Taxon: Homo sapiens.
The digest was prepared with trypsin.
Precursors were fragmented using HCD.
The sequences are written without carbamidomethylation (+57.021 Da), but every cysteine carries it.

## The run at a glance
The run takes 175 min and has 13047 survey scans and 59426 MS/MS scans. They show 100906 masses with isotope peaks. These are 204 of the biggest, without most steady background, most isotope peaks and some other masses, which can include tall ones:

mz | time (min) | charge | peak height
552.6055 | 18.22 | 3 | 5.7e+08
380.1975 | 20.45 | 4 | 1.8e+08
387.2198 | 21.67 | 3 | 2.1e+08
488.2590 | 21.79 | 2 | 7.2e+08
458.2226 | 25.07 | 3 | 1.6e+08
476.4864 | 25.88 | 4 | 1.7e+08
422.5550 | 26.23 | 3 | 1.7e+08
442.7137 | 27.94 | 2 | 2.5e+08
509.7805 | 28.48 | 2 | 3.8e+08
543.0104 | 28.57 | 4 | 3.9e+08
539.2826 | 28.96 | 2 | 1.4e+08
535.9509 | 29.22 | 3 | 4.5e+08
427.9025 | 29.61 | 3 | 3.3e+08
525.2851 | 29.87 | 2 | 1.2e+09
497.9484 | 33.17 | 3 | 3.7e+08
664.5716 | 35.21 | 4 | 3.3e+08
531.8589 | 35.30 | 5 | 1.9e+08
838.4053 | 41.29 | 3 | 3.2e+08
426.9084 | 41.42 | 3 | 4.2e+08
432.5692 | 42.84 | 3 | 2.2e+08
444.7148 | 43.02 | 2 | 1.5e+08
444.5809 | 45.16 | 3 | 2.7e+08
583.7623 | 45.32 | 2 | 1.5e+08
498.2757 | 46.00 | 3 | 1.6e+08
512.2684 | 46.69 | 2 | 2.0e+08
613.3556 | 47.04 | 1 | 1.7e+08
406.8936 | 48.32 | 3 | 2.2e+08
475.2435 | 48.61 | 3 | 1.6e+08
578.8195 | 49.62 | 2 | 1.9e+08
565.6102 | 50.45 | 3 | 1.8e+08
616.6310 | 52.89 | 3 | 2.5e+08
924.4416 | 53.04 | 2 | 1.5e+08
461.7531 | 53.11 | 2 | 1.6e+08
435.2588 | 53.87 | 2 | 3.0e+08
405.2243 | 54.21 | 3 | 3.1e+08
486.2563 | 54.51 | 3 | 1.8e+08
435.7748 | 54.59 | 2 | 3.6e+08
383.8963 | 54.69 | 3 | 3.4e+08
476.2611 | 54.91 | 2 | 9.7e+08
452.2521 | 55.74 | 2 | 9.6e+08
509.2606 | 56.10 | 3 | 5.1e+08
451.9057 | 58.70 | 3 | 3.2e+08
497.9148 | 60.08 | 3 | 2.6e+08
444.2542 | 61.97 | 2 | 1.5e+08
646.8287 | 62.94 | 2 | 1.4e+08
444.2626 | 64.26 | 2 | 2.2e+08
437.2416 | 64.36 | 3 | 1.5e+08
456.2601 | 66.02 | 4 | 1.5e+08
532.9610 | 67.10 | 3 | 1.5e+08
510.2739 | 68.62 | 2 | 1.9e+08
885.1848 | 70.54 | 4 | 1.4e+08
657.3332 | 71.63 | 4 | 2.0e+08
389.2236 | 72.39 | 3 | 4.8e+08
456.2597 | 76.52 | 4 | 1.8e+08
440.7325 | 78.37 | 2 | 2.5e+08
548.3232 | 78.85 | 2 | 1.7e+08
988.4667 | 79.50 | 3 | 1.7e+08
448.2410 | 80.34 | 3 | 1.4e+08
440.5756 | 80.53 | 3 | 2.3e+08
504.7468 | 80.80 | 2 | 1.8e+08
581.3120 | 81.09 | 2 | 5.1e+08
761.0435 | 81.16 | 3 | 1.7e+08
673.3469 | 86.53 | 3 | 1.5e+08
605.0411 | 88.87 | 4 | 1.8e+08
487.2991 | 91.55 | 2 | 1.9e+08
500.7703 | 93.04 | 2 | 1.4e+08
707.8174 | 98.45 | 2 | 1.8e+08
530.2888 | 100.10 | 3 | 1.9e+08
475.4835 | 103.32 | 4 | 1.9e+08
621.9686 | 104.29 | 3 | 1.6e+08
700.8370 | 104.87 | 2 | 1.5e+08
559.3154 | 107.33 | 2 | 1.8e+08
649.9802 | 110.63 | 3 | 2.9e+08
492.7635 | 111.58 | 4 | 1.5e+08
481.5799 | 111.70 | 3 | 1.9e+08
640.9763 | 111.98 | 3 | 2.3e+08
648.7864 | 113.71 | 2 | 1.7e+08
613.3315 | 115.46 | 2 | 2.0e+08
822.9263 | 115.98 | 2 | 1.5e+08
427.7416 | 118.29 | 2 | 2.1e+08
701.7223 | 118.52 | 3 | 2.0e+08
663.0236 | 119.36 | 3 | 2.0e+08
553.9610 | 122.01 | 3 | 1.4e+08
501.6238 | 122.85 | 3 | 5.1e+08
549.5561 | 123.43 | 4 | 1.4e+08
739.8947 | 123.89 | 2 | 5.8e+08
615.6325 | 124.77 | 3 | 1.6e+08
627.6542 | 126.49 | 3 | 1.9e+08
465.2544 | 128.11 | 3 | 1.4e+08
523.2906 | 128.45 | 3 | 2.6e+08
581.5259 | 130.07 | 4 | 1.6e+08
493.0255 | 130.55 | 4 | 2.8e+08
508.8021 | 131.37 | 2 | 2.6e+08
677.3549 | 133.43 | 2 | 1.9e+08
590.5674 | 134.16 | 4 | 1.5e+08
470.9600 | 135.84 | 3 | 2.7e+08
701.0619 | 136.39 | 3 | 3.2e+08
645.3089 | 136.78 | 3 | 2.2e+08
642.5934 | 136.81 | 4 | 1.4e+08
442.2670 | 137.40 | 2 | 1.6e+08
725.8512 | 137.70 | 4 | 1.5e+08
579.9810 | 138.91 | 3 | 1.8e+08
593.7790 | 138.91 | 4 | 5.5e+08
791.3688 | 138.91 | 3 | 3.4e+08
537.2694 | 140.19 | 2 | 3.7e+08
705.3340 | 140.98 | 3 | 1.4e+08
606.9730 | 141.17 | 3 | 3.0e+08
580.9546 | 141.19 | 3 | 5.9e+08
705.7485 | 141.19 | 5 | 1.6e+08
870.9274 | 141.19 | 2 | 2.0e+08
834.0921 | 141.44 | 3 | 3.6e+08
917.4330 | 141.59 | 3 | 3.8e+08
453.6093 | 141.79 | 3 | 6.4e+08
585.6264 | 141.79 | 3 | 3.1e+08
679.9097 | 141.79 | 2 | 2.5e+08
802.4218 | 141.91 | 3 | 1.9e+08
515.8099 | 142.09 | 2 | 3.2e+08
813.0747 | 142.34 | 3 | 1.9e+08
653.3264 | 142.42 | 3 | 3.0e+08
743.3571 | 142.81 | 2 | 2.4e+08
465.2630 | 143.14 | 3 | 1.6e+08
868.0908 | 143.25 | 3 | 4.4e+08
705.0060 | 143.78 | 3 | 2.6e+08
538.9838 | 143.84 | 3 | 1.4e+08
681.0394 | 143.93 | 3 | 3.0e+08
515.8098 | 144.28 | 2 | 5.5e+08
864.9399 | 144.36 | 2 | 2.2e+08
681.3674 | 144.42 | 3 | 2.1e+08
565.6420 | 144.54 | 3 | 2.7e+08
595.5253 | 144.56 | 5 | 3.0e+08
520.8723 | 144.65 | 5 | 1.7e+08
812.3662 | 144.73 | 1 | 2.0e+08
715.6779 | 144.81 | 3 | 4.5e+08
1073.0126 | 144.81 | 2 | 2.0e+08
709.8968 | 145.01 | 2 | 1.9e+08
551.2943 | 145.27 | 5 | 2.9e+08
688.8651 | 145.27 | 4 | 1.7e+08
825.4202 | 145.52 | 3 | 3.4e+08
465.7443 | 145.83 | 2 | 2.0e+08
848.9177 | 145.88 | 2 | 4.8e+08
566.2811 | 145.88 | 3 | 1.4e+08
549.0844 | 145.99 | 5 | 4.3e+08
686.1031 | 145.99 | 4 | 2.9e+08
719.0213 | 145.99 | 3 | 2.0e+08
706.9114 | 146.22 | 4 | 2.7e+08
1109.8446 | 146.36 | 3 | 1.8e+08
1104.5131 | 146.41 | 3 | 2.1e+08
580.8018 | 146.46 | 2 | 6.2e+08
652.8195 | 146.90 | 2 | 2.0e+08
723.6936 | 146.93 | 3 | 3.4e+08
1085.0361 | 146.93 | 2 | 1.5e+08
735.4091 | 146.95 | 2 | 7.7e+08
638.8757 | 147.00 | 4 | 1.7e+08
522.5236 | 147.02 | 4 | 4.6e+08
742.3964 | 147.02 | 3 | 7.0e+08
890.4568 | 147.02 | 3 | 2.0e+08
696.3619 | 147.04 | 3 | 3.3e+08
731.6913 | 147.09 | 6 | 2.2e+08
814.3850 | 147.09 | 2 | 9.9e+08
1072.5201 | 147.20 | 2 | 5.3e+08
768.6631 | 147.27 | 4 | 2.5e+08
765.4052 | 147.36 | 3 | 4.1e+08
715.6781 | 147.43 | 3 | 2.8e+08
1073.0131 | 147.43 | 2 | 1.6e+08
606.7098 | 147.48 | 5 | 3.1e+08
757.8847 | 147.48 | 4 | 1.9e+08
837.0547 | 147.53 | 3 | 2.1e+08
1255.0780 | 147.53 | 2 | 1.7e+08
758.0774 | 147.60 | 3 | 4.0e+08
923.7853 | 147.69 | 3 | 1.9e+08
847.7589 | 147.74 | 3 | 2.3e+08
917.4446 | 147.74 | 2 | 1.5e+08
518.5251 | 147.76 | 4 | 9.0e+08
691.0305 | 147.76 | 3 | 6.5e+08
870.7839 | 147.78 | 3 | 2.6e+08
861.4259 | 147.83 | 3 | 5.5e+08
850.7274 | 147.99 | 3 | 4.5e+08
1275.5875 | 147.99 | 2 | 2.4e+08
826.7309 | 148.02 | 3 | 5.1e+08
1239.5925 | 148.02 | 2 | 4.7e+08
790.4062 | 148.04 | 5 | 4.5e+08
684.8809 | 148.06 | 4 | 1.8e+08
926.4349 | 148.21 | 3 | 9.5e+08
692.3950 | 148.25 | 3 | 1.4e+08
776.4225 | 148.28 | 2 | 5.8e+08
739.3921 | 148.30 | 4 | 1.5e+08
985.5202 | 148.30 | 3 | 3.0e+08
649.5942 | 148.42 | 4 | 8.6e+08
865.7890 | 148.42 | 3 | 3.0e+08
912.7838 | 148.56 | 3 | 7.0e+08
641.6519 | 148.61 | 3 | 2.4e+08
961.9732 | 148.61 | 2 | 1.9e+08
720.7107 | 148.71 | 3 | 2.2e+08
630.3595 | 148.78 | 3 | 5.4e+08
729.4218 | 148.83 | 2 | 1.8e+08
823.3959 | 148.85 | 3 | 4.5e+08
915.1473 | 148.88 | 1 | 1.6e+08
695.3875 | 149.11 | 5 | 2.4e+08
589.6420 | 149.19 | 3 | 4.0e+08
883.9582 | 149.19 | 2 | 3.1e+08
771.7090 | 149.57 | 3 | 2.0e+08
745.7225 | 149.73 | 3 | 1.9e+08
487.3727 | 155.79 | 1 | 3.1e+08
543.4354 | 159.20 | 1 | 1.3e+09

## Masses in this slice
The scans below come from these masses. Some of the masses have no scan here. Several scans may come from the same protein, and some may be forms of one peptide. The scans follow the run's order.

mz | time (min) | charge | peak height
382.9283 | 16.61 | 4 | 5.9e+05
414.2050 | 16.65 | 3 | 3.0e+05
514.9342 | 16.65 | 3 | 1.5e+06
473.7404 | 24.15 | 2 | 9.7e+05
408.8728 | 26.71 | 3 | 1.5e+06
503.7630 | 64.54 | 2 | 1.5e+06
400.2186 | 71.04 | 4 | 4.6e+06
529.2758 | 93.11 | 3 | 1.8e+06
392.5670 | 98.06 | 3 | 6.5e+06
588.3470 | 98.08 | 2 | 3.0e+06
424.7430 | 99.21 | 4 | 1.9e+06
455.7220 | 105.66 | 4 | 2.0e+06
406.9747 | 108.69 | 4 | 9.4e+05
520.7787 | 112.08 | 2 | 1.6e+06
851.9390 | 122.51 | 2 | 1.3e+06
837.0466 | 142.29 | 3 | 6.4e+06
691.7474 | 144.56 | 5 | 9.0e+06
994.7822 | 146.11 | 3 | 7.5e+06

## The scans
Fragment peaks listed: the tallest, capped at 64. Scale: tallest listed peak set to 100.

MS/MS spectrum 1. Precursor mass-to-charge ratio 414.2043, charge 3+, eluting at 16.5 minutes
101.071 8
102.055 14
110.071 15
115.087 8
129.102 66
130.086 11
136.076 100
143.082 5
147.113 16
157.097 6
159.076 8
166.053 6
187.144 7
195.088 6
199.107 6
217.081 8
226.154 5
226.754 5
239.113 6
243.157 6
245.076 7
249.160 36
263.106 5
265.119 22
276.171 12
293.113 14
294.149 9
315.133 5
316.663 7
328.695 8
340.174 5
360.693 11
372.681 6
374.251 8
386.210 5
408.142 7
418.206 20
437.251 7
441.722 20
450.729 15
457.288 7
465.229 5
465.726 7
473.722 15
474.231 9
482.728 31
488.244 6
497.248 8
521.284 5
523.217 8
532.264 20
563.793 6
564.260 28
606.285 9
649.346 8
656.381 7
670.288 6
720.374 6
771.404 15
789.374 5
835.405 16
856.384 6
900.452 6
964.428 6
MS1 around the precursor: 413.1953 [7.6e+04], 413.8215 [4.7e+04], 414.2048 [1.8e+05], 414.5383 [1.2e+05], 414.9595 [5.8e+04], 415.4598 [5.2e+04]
Sequence: LYEDAQM[+15.9949]ARK
Estimated confidence: confident, 99%
Annotation: 101.071: immonium Q | 102.055: immonium E | 129.102: y1-H2O+ | 130.086: y1-NH3+ | 136.076: immonium Y | 147.113: y1+ | 217.081: internal-ED-CO | 245.076: internal-ED | 249.160: a2+ | 265.119: internal-YE-CO | 293.113: internal-YE | 316.663: y5-NH3++ | 328.695: y6-CH4SO++ | 360.693: y6++ | 374.251: y3+ | 386.210: y7-CH4SO++ | 408.142: internal-YED | 418.206: y7++ | 450.729: y8-CH4SO++ | 457.288: y4-CH4SO+ | 473.722: y8-H2O++ | 482.728: y8++ | 521.284: y4+ | 532.264: y9-CH4SO++ | 564.260: y9++ | 649.346: y5+ | 656.381: y6-CH4SO+ | 720.374: y6+ | 771.404: y7-CH4SO+ | 835.405: y7+ | 900.452: y8-CH4SO+

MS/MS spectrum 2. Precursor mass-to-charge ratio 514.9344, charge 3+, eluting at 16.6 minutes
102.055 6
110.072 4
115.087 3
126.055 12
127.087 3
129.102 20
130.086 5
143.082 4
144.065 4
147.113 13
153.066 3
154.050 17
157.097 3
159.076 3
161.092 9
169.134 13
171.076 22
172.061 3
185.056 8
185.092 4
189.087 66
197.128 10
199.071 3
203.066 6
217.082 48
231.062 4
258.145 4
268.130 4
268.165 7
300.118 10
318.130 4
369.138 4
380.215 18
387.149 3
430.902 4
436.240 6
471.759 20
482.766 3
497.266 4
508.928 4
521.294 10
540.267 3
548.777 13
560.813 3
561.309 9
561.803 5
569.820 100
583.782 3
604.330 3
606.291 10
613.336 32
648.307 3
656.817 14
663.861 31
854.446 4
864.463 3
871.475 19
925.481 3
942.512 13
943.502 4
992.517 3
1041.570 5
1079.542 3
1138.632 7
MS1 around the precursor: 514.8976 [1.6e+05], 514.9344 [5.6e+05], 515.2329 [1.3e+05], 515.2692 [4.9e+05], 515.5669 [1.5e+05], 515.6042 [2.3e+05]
Sequence: SETSPVAPRAGSQQK
Estimated confidence: confident, 99%
Annotation: 102.055: immonium E | 129.102: y1-H2O+ | 130.086: y1-NH3+ | 147.113: y1+ | 157.097: internal-SP-CO | 169.134: internal-PV-CO | 185.092: internal-SP | 189.087: a2+ | 197.128: internal-PV | 199.071: b2-H2O+ | 217.082: b2+ | 258.145: y2-NH3+ | 268.165: internal-PVA | 300.118: b3-H2O+ | 318.130: b3+ | 387.149: b4-H2O+ | 436.240: y8++ | 471.759: y9++ | 508.928: precursor-H2O+++ | 521.294: y10++ | 560.813: y11-H2O++ | 561.309: y11-NH3++ | 569.820: y11++ | 604.330: y12-H2O++ | 613.336: y12++ | 663.861: y13++ | 854.446: y8-NH3+ | 871.475: y8+ | 925.481: b9+ | 942.512: y9+ | 1041.570: y10+ | 1138.632: y11+

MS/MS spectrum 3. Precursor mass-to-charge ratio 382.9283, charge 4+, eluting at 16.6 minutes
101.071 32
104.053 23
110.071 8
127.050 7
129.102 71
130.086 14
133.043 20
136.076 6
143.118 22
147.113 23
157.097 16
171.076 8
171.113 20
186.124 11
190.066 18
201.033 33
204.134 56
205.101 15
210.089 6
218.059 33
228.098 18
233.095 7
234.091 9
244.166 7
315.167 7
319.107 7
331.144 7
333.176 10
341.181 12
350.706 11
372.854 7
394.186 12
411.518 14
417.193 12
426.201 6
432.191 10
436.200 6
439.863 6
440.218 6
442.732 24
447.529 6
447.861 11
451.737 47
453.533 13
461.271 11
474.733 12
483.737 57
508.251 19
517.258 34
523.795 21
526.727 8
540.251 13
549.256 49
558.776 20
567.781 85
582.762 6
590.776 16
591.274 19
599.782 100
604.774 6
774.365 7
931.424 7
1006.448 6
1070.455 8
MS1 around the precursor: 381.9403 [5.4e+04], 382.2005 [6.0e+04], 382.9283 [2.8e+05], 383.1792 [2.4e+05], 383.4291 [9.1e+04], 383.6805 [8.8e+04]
Sequence: LGCTMSM[+15.9949]RDKEGK
Estimated confidence: confident, 99%
Annotation: 104.053: immonium M | 129.102: y1-H2O+ | 130.086: y1-NH3+ | 133.043: immonium C(cam) | 143.118: a2+ | 147.113: y1+ | 171.113: b2+ | 186.124: y2-H2O+ | 204.134: y2+ | 315.167: y3-H2O+ | 319.107: internal-GCT | 331.144: b3+ | 333.176: y3+ | 432.191: b4+ | 440.218: y7++ | 451.737: y8-CH4SO++ | 453.533: y11+++ | 461.271: y4+ | 474.733: y8-H2O++ | 483.737: y8++ | 517.258: y9-CH4SO++ | 540.251: y9-H2O++ | 549.256: y9++ | 567.781: y10-CH4SO++ | 590.776: y10-H2O++ | 591.274: y10-H2O++ isotope | 599.782: y10++

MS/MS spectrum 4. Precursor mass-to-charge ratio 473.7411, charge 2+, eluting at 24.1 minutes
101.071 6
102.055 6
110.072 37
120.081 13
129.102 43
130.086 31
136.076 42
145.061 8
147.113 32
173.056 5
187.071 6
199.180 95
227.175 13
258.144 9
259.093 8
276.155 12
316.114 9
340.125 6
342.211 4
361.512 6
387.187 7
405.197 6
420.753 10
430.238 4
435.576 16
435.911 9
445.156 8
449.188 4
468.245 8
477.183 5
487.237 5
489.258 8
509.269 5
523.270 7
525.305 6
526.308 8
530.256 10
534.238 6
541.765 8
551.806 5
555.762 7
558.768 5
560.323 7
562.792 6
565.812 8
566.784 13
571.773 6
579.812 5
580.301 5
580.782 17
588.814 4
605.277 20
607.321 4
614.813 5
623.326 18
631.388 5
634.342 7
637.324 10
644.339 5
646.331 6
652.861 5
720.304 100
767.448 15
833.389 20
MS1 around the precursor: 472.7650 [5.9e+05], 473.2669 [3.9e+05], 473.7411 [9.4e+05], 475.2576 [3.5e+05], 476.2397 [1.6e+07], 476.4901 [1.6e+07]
Sequence: LIDAEEEK
Estimated confidence: confident, 99%
Annotation: 102.055: immonium E | 129.102: y1-H2O+ | 130.086: y1-NH3+ | 147.113: y1+ | 187.071: internal-DA | 199.180: a2+ | 227.175: b2+ | 258.144: y2-H2O+ | 259.093: internal-EE | 276.155: y2+ | 316.114: internal-DAE | 387.187: y3-H2O+ | 405.197: y3+ | 445.156: internal-DAEE | 534.238: y4+ | 605.277: y5+ | 720.304: y6+ | 833.389: y7+

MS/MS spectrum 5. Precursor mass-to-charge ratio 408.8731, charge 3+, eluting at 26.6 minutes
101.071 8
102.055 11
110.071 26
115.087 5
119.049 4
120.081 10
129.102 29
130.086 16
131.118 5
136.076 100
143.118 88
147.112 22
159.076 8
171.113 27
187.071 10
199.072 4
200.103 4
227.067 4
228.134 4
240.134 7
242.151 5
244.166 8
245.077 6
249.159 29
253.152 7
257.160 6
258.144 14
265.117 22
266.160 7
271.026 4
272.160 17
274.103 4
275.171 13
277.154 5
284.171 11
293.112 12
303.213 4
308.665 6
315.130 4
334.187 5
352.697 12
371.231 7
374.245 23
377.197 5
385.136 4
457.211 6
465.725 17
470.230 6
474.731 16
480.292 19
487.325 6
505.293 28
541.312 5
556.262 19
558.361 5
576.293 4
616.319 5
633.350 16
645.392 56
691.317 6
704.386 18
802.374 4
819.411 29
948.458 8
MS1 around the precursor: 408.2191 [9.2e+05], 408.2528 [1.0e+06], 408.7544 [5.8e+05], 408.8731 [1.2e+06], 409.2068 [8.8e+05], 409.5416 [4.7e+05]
Compared with scan 1, the neutral mass is about 15.99 Da lighter. Shared peaks include that scan's y1+. Shifted by that mass, divided by the ion's charge: that scan's y4+ to 505.293, y5+ to 633.350, y6+ to 704.386, y6++ to 352.697, y7+ to 819.411.
Sequence: LYEDAQMARK
Estimated confidence: confident, 99%
Annotation: 101.071: immonium Q | 102.055: immonium E | 129.102: y1-H2O+ | 130.086: y1-NH3+ | 136.076: immonium Y | 147.112: y1+ | 159.076: internal-DA-CO | 187.071: internal-DA | 200.103: internal-AQ | 227.067: internal-ED-H2O | 245.077: internal-ED | 249.159: a2+ | 253.152: y4++ | 265.117: internal-YE-CO | 277.154: b2+ | 293.112: internal-YE | 303.213: y2+ | 308.665: y5-NH3++ | 315.130: internal-DAQ | 352.697: y6++ | 465.725: y8-H2O++ | 474.731: y8++ | 505.293: y4+ | 556.262: y9++ | 616.319: y5-NH3+ | 633.350: y5+ | 704.386: y6+ | 819.411: y7+ | 948.458: y8+

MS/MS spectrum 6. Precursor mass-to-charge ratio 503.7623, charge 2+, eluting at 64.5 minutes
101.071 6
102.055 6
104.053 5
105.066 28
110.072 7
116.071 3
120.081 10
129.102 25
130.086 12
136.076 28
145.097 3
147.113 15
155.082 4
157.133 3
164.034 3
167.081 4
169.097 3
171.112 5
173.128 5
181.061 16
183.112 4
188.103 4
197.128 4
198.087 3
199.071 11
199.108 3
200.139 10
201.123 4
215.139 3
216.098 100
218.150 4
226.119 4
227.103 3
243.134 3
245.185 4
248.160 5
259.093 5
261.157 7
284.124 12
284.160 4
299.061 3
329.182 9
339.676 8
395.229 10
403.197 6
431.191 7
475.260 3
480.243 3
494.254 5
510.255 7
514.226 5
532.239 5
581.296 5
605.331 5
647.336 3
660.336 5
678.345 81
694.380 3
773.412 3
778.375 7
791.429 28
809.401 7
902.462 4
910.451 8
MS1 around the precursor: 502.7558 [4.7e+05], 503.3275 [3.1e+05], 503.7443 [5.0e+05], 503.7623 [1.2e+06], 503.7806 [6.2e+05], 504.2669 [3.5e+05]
Sequence: SQLPADFTK
Estimated confidence: confident, 99%
Annotation: 101.071: immonium Q | 120.081: immonium F | 129.102: y1-H2O+ | 130.086: y1-NH3+ | 147.113: y1+ | 169.097: internal-PA | 188.103: a2+ | 198.087: b2-H2O+ | 199.071: b2-NH3+ | 216.098: b2+ | 248.160: y2+ | 284.124: internal-PAD | 329.182: b3+ | 339.676: y6++ | 395.229: y3+ | 431.191: internal-PADF | 480.243: b5-NH3+ | 510.255: y4+ | 532.239: internal-PADFT | 581.296: y5+ | 660.336: y6-H2O+ | 678.345: y6+ | 773.412: y7-H2O+ | 791.429: y7+ | 902.462: y8-NH3+

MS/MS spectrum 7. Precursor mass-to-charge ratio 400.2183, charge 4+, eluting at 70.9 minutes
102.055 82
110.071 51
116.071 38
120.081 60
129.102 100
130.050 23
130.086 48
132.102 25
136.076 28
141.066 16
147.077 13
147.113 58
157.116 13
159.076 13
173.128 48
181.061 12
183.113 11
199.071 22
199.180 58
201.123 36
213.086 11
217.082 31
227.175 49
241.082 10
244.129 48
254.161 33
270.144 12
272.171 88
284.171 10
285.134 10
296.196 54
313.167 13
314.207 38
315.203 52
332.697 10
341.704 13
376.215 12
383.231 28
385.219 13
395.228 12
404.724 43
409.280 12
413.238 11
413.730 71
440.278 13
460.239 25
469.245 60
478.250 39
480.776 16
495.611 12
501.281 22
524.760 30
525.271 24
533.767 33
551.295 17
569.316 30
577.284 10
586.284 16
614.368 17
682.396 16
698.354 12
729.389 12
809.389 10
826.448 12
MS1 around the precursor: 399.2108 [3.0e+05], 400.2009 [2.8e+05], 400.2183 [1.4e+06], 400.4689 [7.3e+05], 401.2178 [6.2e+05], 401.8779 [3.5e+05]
Sequence: ILSLSEEGSLERHK
Estimated confidence: confident, 99%
Annotation: 102.055: immonium E | 110.071: immonium H | 129.102: y1-H2O+ | 130.086: y1-NH3+ | 147.113: y1+ | 173.128: internal-LS-CO | 183.113: internal-LS-H2O | 199.071: internal-SE-H2O | 199.180: a2+ | 201.123: internal-LS | 217.082: internal-SE | 227.175: b2+ | 284.171: y2+ | 296.196: b3-H2O+ | 314.207: b3+ | 332.697: y5-H2O++ | 341.704: y5++ | 376.215: y6-H2O++ | 385.219: y6++ | 404.724: y7-H2O++ | 409.280: b4-H2O+ | 413.730: y7++ | 469.245: y8-H2O++ | 478.250: y8++ | 533.767: y9-H2O++ | 569.316: y4+ | 577.284: y10-H2O++ | 586.284: y10++ | 682.396: y5+ | 826.448: y7+

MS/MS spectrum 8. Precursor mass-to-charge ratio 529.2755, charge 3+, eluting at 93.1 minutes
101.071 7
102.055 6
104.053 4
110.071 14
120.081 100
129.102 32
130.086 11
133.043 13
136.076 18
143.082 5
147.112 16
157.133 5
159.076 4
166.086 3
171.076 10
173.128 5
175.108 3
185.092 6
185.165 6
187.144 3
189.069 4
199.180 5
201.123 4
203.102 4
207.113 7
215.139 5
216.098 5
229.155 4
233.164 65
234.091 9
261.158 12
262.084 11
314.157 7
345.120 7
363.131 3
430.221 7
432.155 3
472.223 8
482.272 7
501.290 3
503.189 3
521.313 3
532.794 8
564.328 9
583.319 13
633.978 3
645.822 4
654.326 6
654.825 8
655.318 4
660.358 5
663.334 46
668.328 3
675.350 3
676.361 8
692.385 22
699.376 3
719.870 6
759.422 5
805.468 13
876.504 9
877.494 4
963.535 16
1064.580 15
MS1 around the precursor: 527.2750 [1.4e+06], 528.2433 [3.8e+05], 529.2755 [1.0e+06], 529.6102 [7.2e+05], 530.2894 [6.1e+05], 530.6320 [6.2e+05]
Sequence: FICTTSAIQNRFK
Estimated confidence: confident, 99%
Annotation: 101.071: immonium Q | 120.081: immonium F | 129.102: y1-H2O+ | 130.086: y1-NH3+ | 133.043: immonium C(cam) | 147.112: y1+ | 159.076: internal-SA | 175.108: internal-TT-CO | 185.092: internal-TT-H2O | 203.102: internal-TT | 233.164: a2+ | 234.091: internal-CT-CO | 261.158: b2+ | 262.084: internal-CT | 345.120: internal-CTT-H2O | 363.131: internal-CTT | 482.272: y8++ | 532.794: y9++ | 564.328: y4+ | 583.319: y10++ | 654.326: y11-H2O++ | 654.825: y11-NH3++ | 663.334: y11++ | 675.350: y5-NH3+ | 692.385: y5+ | 719.870: y12++ | 805.468: y6+ | 876.504: y7+ | 963.535: y8+ | 1064.580: y9+

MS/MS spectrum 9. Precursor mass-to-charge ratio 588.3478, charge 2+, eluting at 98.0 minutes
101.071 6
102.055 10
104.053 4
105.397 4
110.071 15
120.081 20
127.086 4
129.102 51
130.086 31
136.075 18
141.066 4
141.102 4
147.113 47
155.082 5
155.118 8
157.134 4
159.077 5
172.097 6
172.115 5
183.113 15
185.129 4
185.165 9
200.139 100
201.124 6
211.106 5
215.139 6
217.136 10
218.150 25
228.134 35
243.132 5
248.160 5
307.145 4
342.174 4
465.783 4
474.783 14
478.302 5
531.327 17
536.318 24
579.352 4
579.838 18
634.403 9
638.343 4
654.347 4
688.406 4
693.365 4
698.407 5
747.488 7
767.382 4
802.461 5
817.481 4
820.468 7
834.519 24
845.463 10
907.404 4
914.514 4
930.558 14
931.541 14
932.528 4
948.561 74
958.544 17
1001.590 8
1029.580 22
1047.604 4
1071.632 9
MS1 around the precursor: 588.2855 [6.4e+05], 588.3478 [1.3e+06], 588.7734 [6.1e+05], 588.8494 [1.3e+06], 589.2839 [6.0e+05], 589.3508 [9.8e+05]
Sequence: NLNSIRFLAK
Estimated confidence: confident, 99%
Annotation: 120.081: immonium F | 129.102: y1-H2O+ | 130.086: y1-NH3+ | 147.113: y1+ | 157.134: internal-LA-CO | 185.129: internal-LA | 200.139: a2+ | 201.124: y2-NH3+ | 211.106: b2-NH3+ | 218.150: y2+ | 228.134: b2+ | 342.174: b3+ | 465.783: y8-H2O++ | 474.783: y8++ | 478.302: y4+ | 531.327: y9++ | 579.838: precursor-NH3++ | 634.403: y5+ | 747.488: y6+ | 834.519: y7+ | 845.463: b7+ | 930.558: y8-H2O+ | 931.541: y8-NH3+ | 948.561: y8+ | 958.544: b8+ | 1001.590: a9+ | 1029.580: b9+

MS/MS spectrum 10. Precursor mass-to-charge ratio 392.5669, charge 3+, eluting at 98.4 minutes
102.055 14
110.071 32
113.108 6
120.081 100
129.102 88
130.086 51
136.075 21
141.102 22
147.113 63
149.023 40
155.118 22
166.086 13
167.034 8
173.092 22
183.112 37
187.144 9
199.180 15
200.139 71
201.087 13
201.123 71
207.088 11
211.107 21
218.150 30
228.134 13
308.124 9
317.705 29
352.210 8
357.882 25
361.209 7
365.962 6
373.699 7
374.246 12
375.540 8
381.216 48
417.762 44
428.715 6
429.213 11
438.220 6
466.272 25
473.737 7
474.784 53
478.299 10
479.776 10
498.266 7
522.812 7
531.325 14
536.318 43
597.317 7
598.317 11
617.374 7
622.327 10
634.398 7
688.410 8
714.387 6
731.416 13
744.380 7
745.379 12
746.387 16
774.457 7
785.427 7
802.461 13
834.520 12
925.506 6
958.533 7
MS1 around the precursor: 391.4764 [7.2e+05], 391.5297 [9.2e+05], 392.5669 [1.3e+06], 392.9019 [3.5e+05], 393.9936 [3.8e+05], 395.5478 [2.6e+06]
Same neutral mass as scan 9, in a different charge state and at about the same time. The peaks in common include scan 9's b2+, y1+, y2+, y4+, y5+, y7+, y8++ and y9++.
Sequence: NLNSIRFLAK
Estimated confidence: confident, 99%
Annotation: 120.081: immonium F | 129.102: y1-H2O+ | 130.086: y1-NH3+ | 147.113: y1+ | 200.139: a2+ | 201.123: y2-NH3+ | 211.107: b2-NH3+ | 218.150: y2+ | 228.134: b2+ | 317.705: y5++ | 374.246: y6++ | 417.762: y7++ | 466.272: y8-NH3++ | 474.784: y8++ | 478.299: y4+ | 479.776: b8++ | 522.812: y9-NH3++ | 531.325: y9++ | 617.374: y5-NH3+ | 634.398: y5+ | 834.520: y7+

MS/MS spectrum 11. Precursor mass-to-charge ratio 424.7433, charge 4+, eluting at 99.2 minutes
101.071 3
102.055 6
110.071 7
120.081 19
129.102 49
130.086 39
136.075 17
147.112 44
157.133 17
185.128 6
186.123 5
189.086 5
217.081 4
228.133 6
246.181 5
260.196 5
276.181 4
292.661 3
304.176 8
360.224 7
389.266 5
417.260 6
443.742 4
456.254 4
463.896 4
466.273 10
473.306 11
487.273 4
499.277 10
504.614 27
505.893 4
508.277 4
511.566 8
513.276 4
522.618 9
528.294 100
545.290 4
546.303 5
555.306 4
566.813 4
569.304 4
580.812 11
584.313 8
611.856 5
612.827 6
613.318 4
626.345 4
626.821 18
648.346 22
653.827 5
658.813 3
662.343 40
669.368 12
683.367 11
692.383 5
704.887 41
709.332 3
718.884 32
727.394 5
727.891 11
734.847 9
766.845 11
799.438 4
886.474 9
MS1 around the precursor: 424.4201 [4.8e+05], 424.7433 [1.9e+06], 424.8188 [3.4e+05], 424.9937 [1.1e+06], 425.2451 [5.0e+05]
Sequence: LADRIQLSGRYYLK
Estimated confidence: confident, 99%
Annotation: 101.071: immonium Q | 129.102: y1-H2O+ | 130.086: y1-NH3+ | 136.075: immonium Y | 147.112: y1+ | 157.133: a2+ | 185.128: b2+ | 260.196: y2+ | 443.742: y7++ | 456.254: b4+ | 466.273: y11+++ | 504.614: y12+++ | 513.276: internal-DRIQ | 528.294: y13+++ | 555.306: y9-H2O++ | 718.884: b12++ | 799.438: y6+ | 886.474: y7+

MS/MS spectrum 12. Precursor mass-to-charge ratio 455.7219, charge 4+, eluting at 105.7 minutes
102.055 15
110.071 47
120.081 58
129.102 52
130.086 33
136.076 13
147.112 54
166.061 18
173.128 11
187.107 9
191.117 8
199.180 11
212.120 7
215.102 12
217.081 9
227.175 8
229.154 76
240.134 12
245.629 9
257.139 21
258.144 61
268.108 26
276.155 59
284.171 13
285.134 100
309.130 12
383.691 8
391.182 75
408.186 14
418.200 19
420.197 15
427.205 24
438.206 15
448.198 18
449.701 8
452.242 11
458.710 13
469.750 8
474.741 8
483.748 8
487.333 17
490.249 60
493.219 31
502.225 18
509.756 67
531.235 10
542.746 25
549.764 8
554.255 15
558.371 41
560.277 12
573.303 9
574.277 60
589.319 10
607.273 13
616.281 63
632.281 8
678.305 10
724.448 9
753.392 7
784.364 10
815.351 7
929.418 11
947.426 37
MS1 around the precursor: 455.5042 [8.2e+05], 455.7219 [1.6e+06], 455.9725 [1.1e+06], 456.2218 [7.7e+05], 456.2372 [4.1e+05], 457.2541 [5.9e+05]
Sequence: FHYMVHTSLDVVDEK
Estimated confidence: confident, 99%
Annotation: 102.055: immonium E | 110.071: immonium H | 120.081: immonium F | 129.102: y1-H2O+ | 130.086: y1-NH3+ | 136.076: immonium Y | 147.112: y1+ | 187.107: internal-DV-CO | 215.102: internal-DV | 245.629: y4++ | 257.139: a2+ | 258.144: y2-H2O+ | 276.155: y2+ | 285.134: b2+ | 391.182: y3+ | 408.186: b6++ | 448.198: b3+ | 449.701: b7-H2O++ | 458.710: b7++ | 490.249: y4+ | 493.219: b8-H2O++ | 502.225: b8++ | 531.235: internal-HYMV | 549.764: b9-H2O++ | 589.319: y5+ | 607.273: b10-H2O++ | 616.281: b10++ | 678.305: b5+

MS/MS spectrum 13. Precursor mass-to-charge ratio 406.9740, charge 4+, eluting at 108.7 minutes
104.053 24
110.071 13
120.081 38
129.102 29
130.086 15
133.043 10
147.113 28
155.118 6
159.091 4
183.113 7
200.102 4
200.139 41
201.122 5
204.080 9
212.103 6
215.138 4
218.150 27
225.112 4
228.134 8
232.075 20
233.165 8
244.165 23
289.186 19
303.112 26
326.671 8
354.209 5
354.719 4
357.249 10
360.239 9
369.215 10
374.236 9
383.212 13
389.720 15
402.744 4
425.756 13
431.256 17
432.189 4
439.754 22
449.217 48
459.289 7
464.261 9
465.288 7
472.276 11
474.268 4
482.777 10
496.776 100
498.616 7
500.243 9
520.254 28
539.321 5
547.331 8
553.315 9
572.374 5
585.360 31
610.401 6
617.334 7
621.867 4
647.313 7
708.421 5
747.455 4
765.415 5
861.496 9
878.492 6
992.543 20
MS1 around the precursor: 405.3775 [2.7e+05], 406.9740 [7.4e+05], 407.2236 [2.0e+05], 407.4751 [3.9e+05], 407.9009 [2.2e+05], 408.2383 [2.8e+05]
Sequence: MGGHLRLLNIACAAK
Estimated confidence: confident, 99%
Annotation: 104.053: immonium M | 110.071: immonium H | 129.102: y1-H2O+ | 130.086: y1-NH3+ | 133.043: immonium C(cam) | 147.113: y1+ | 200.139: y2-H2O+ | 201.122: y2-NH3+ | 204.080: internal-AC-CO | 218.150: y2+ | 225.112: y4++ | 228.134: internal-LN | 232.075: internal-AC | 289.186: y3+ | 303.112: internal-ACA | 326.671: b6++ | 369.215: b10+++ | 383.212: b7++ | 432.189: y4-NH3+ | 439.754: b8++ | 449.217: y4+ | 496.776: b9++ | 498.616: y14+++ | 520.254: y5+ | 553.315: b10++ | 621.867: y11++ | 765.415: b7+ | 992.543: b9+

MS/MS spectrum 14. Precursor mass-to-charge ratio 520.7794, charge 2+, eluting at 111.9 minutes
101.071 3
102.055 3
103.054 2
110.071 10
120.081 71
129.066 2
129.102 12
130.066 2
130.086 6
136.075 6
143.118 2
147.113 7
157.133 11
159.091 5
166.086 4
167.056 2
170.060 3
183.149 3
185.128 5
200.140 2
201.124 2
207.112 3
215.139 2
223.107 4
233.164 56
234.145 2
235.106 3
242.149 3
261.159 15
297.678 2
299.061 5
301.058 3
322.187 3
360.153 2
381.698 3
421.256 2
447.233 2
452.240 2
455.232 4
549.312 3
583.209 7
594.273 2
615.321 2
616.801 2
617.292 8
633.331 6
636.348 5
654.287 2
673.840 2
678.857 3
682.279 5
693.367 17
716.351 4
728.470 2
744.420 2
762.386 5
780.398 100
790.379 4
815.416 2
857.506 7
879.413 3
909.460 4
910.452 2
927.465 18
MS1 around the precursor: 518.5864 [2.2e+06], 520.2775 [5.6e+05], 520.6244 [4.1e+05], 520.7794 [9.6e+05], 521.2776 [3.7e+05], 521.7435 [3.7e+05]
Sequence: LFSGSQVRF
Estimated confidence: confident, 99%
Annotation: 101.071: immonium Q | 120.081: immonium F | 166.086: y1+ | 207.112: internal-FS-CO | 233.164: a2+ | 235.106: internal-FS | 261.159: b2+ | 322.187: y2+ | 360.153: internal-SGSQ | 381.698: y7-H2O++ | 421.256: y3+ | 455.232: y8-H2O++ | 549.312: y4+ | 636.348: y5+ | 693.367: y6+ | 762.386: y7-H2O+ | 780.398: y7+ | 909.460: y8-H2O+ | 927.465: y8+

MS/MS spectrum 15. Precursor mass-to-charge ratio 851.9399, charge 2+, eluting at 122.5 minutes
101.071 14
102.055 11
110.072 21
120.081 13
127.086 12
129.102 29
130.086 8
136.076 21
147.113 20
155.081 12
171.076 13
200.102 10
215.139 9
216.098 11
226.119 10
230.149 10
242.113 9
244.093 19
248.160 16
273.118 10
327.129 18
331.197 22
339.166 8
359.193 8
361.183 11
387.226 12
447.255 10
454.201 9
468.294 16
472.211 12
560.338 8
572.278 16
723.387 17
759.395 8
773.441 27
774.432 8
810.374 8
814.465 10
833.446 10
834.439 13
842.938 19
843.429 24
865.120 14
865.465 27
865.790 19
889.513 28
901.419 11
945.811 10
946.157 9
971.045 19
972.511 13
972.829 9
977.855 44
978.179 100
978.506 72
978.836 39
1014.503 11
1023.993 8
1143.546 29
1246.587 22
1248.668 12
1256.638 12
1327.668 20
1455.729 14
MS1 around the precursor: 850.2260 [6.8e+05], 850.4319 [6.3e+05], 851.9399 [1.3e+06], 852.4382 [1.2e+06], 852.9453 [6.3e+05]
Sequence: NQLREMELELAQTK
Estimated confidence: confident, 99%
Annotation: 101.071: immonium Q | 102.055: immonium E | 129.102: y1-H2O+ | 130.086: y1-NH3+ | 147.113: y1+ | 230.149: y2-H2O+ | 248.160: y2+ | 339.166: b3-NH3+ | 359.193: y3-NH3+ | 447.255: y4+ | 560.338: y5+ | 572.278: b9++ | 842.938: precursor-H2O++ | 843.429: precursor-NH3++ | 901.419: b7+ | 1014.503: b8+ | 1143.546: b9+ | 1256.638: b10+ | 1327.668: b11+ | 1455.729: b12+

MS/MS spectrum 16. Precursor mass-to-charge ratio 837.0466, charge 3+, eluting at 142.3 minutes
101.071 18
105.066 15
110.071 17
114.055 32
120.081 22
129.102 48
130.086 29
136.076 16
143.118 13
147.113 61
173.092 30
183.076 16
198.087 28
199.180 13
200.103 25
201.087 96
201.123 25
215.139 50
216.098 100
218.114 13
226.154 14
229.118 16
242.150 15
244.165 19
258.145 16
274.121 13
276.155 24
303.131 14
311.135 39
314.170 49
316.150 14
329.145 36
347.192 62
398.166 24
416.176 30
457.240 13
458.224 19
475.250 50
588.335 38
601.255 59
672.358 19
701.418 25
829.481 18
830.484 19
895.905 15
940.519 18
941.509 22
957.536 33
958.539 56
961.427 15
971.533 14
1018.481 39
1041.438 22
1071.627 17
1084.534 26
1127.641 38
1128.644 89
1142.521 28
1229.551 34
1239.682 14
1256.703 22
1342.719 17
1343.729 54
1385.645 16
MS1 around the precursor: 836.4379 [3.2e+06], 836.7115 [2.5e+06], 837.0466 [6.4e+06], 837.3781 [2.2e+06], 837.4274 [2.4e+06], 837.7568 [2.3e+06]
Sequence: AEILCMGNSFGVSPTMDKEYMK at M+1
Estimated confidence: fairly confident, 90%
Annotation: 120.081: immonium F | 129.102: y1-H2O+ | 130.086: y1-NH3+ | 136.076: immonium Y | 147.113: y1+ | 173.092: a2+ | 183.076: b2-H2O+ | 201.087: b2+ | 314.170: b3+ | 895.905: y16++ | 961.427: y17++ | 1041.438: y18++ | 1142.521: y9+ | 1229.551: y10+ | 1385.645: y12+

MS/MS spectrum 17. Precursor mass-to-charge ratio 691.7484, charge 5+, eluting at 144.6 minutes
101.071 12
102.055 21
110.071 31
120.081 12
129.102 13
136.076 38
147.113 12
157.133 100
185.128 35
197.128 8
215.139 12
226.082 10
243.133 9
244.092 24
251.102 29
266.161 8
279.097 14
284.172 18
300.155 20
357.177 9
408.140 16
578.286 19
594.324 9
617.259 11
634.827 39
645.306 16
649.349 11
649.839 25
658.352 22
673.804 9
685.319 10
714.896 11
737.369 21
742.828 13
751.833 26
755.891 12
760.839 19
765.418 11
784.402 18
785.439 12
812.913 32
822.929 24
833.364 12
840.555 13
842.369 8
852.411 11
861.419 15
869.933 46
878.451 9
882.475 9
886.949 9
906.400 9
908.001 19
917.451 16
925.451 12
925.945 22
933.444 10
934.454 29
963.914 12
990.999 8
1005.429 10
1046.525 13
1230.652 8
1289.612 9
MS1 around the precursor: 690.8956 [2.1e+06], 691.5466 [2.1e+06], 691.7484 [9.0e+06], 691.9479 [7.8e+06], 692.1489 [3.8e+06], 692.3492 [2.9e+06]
Sequence: AIDYEIQRQINELENGGEILNETRSFHHK at M+1
Estimated confidence: fairly confident, 90%
Annotation: 101.071: immonium Q | 102.055: immonium E | 110.071: immonium H | 120.081: immonium F | 129.102: y1-H2O+ | 136.076: immonium Y | 147.113: y1+ | 157.133: a2+ | 185.128: b2+ | 215.139: internal-EI-CO | 226.082: internal-NE-H2O | 243.133: internal-EI | 244.092: internal-NE | 251.102: internal-DY-CO | 266.161: y2-H2O+ | 279.097: internal-DY | 284.172: y2+ | 300.155: b3+ | 357.177: internal-INE | 408.140: internal-DYE | 578.286: y9++ | 634.827: y10++ | 737.369: b12++ | 755.891: y12++ | 784.402: y13++ | 812.913: y14++ | 861.419: y15-NH3++ | 869.933: y15++ | 925.451: y16-H2O++ | 925.945: y16-NH3++ | 934.454: y16++ | 990.999: y17++ | 1230.652: b10+

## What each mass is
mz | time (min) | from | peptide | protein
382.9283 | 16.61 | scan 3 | LGCTMSM[+15.9949]RDKEGK | GATB
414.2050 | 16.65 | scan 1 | LYEDAQM[+15.9949]ARK | RAPGEF2 (or a close relative)
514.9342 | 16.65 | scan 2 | SETSPVAPRAGSQQK | RAPGEF2
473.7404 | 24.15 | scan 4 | LIDAEEEK | RABGAP1
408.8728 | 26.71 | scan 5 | LYEDAQMARK | RAPGEF2 (or a close relative)
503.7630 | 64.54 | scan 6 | SQLPADFTK | a variant or close relative of RAPGEF2
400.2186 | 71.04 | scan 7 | ILSLSEEGSLERHK | RAPGEF2
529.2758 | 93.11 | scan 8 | FICTTSAIQNRFK | ACLY
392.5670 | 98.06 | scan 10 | NLNSIRFLAK | GATB
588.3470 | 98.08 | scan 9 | NLNSIRFLAK | GATB
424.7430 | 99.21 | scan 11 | LADRIQLSGRYYLK | RAPGEF2
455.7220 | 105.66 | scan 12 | FHYMVHTSLDVVDEK | TRAPPC2L
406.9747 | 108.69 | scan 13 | MGGHLRLLNIACAAK | RAPGEF2
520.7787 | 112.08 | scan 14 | LFSGSQVRF | GATB
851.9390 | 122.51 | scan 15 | NQLREMELELAQTK | RABGAP1
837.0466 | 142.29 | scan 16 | AEILCMGNSFGVSPTMDKEYMK at M+1 | RAPGEF2
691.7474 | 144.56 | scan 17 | AIDYEIQRQINELENGGEILNETRSFHHK at M+1 | GATB
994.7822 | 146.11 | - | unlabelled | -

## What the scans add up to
- Scans 1, 2, 5, 6, 7, 11, 13 and 16: 7 peptides of Rap guanine nucleotide exchange factor 2 (RAPGEF2, Q9Y4G8) or of its close relatives.
- Scans 3, 9, 10, 14 and 17: 4 peptides of Glutamyl-tRNA(Gln) amidotransferase subunit B, mitochondrial (GATB, O75879). These scans cover residues 81-89 and 281-332 of its 557 residues.
- Scans 4 and 15: 2 peptides of Rab GTPase-activating protein 1 (RABGAP1, Q9Y3P9). These scans cover residues 895-902 and 1005-1018 of its 1069 residues.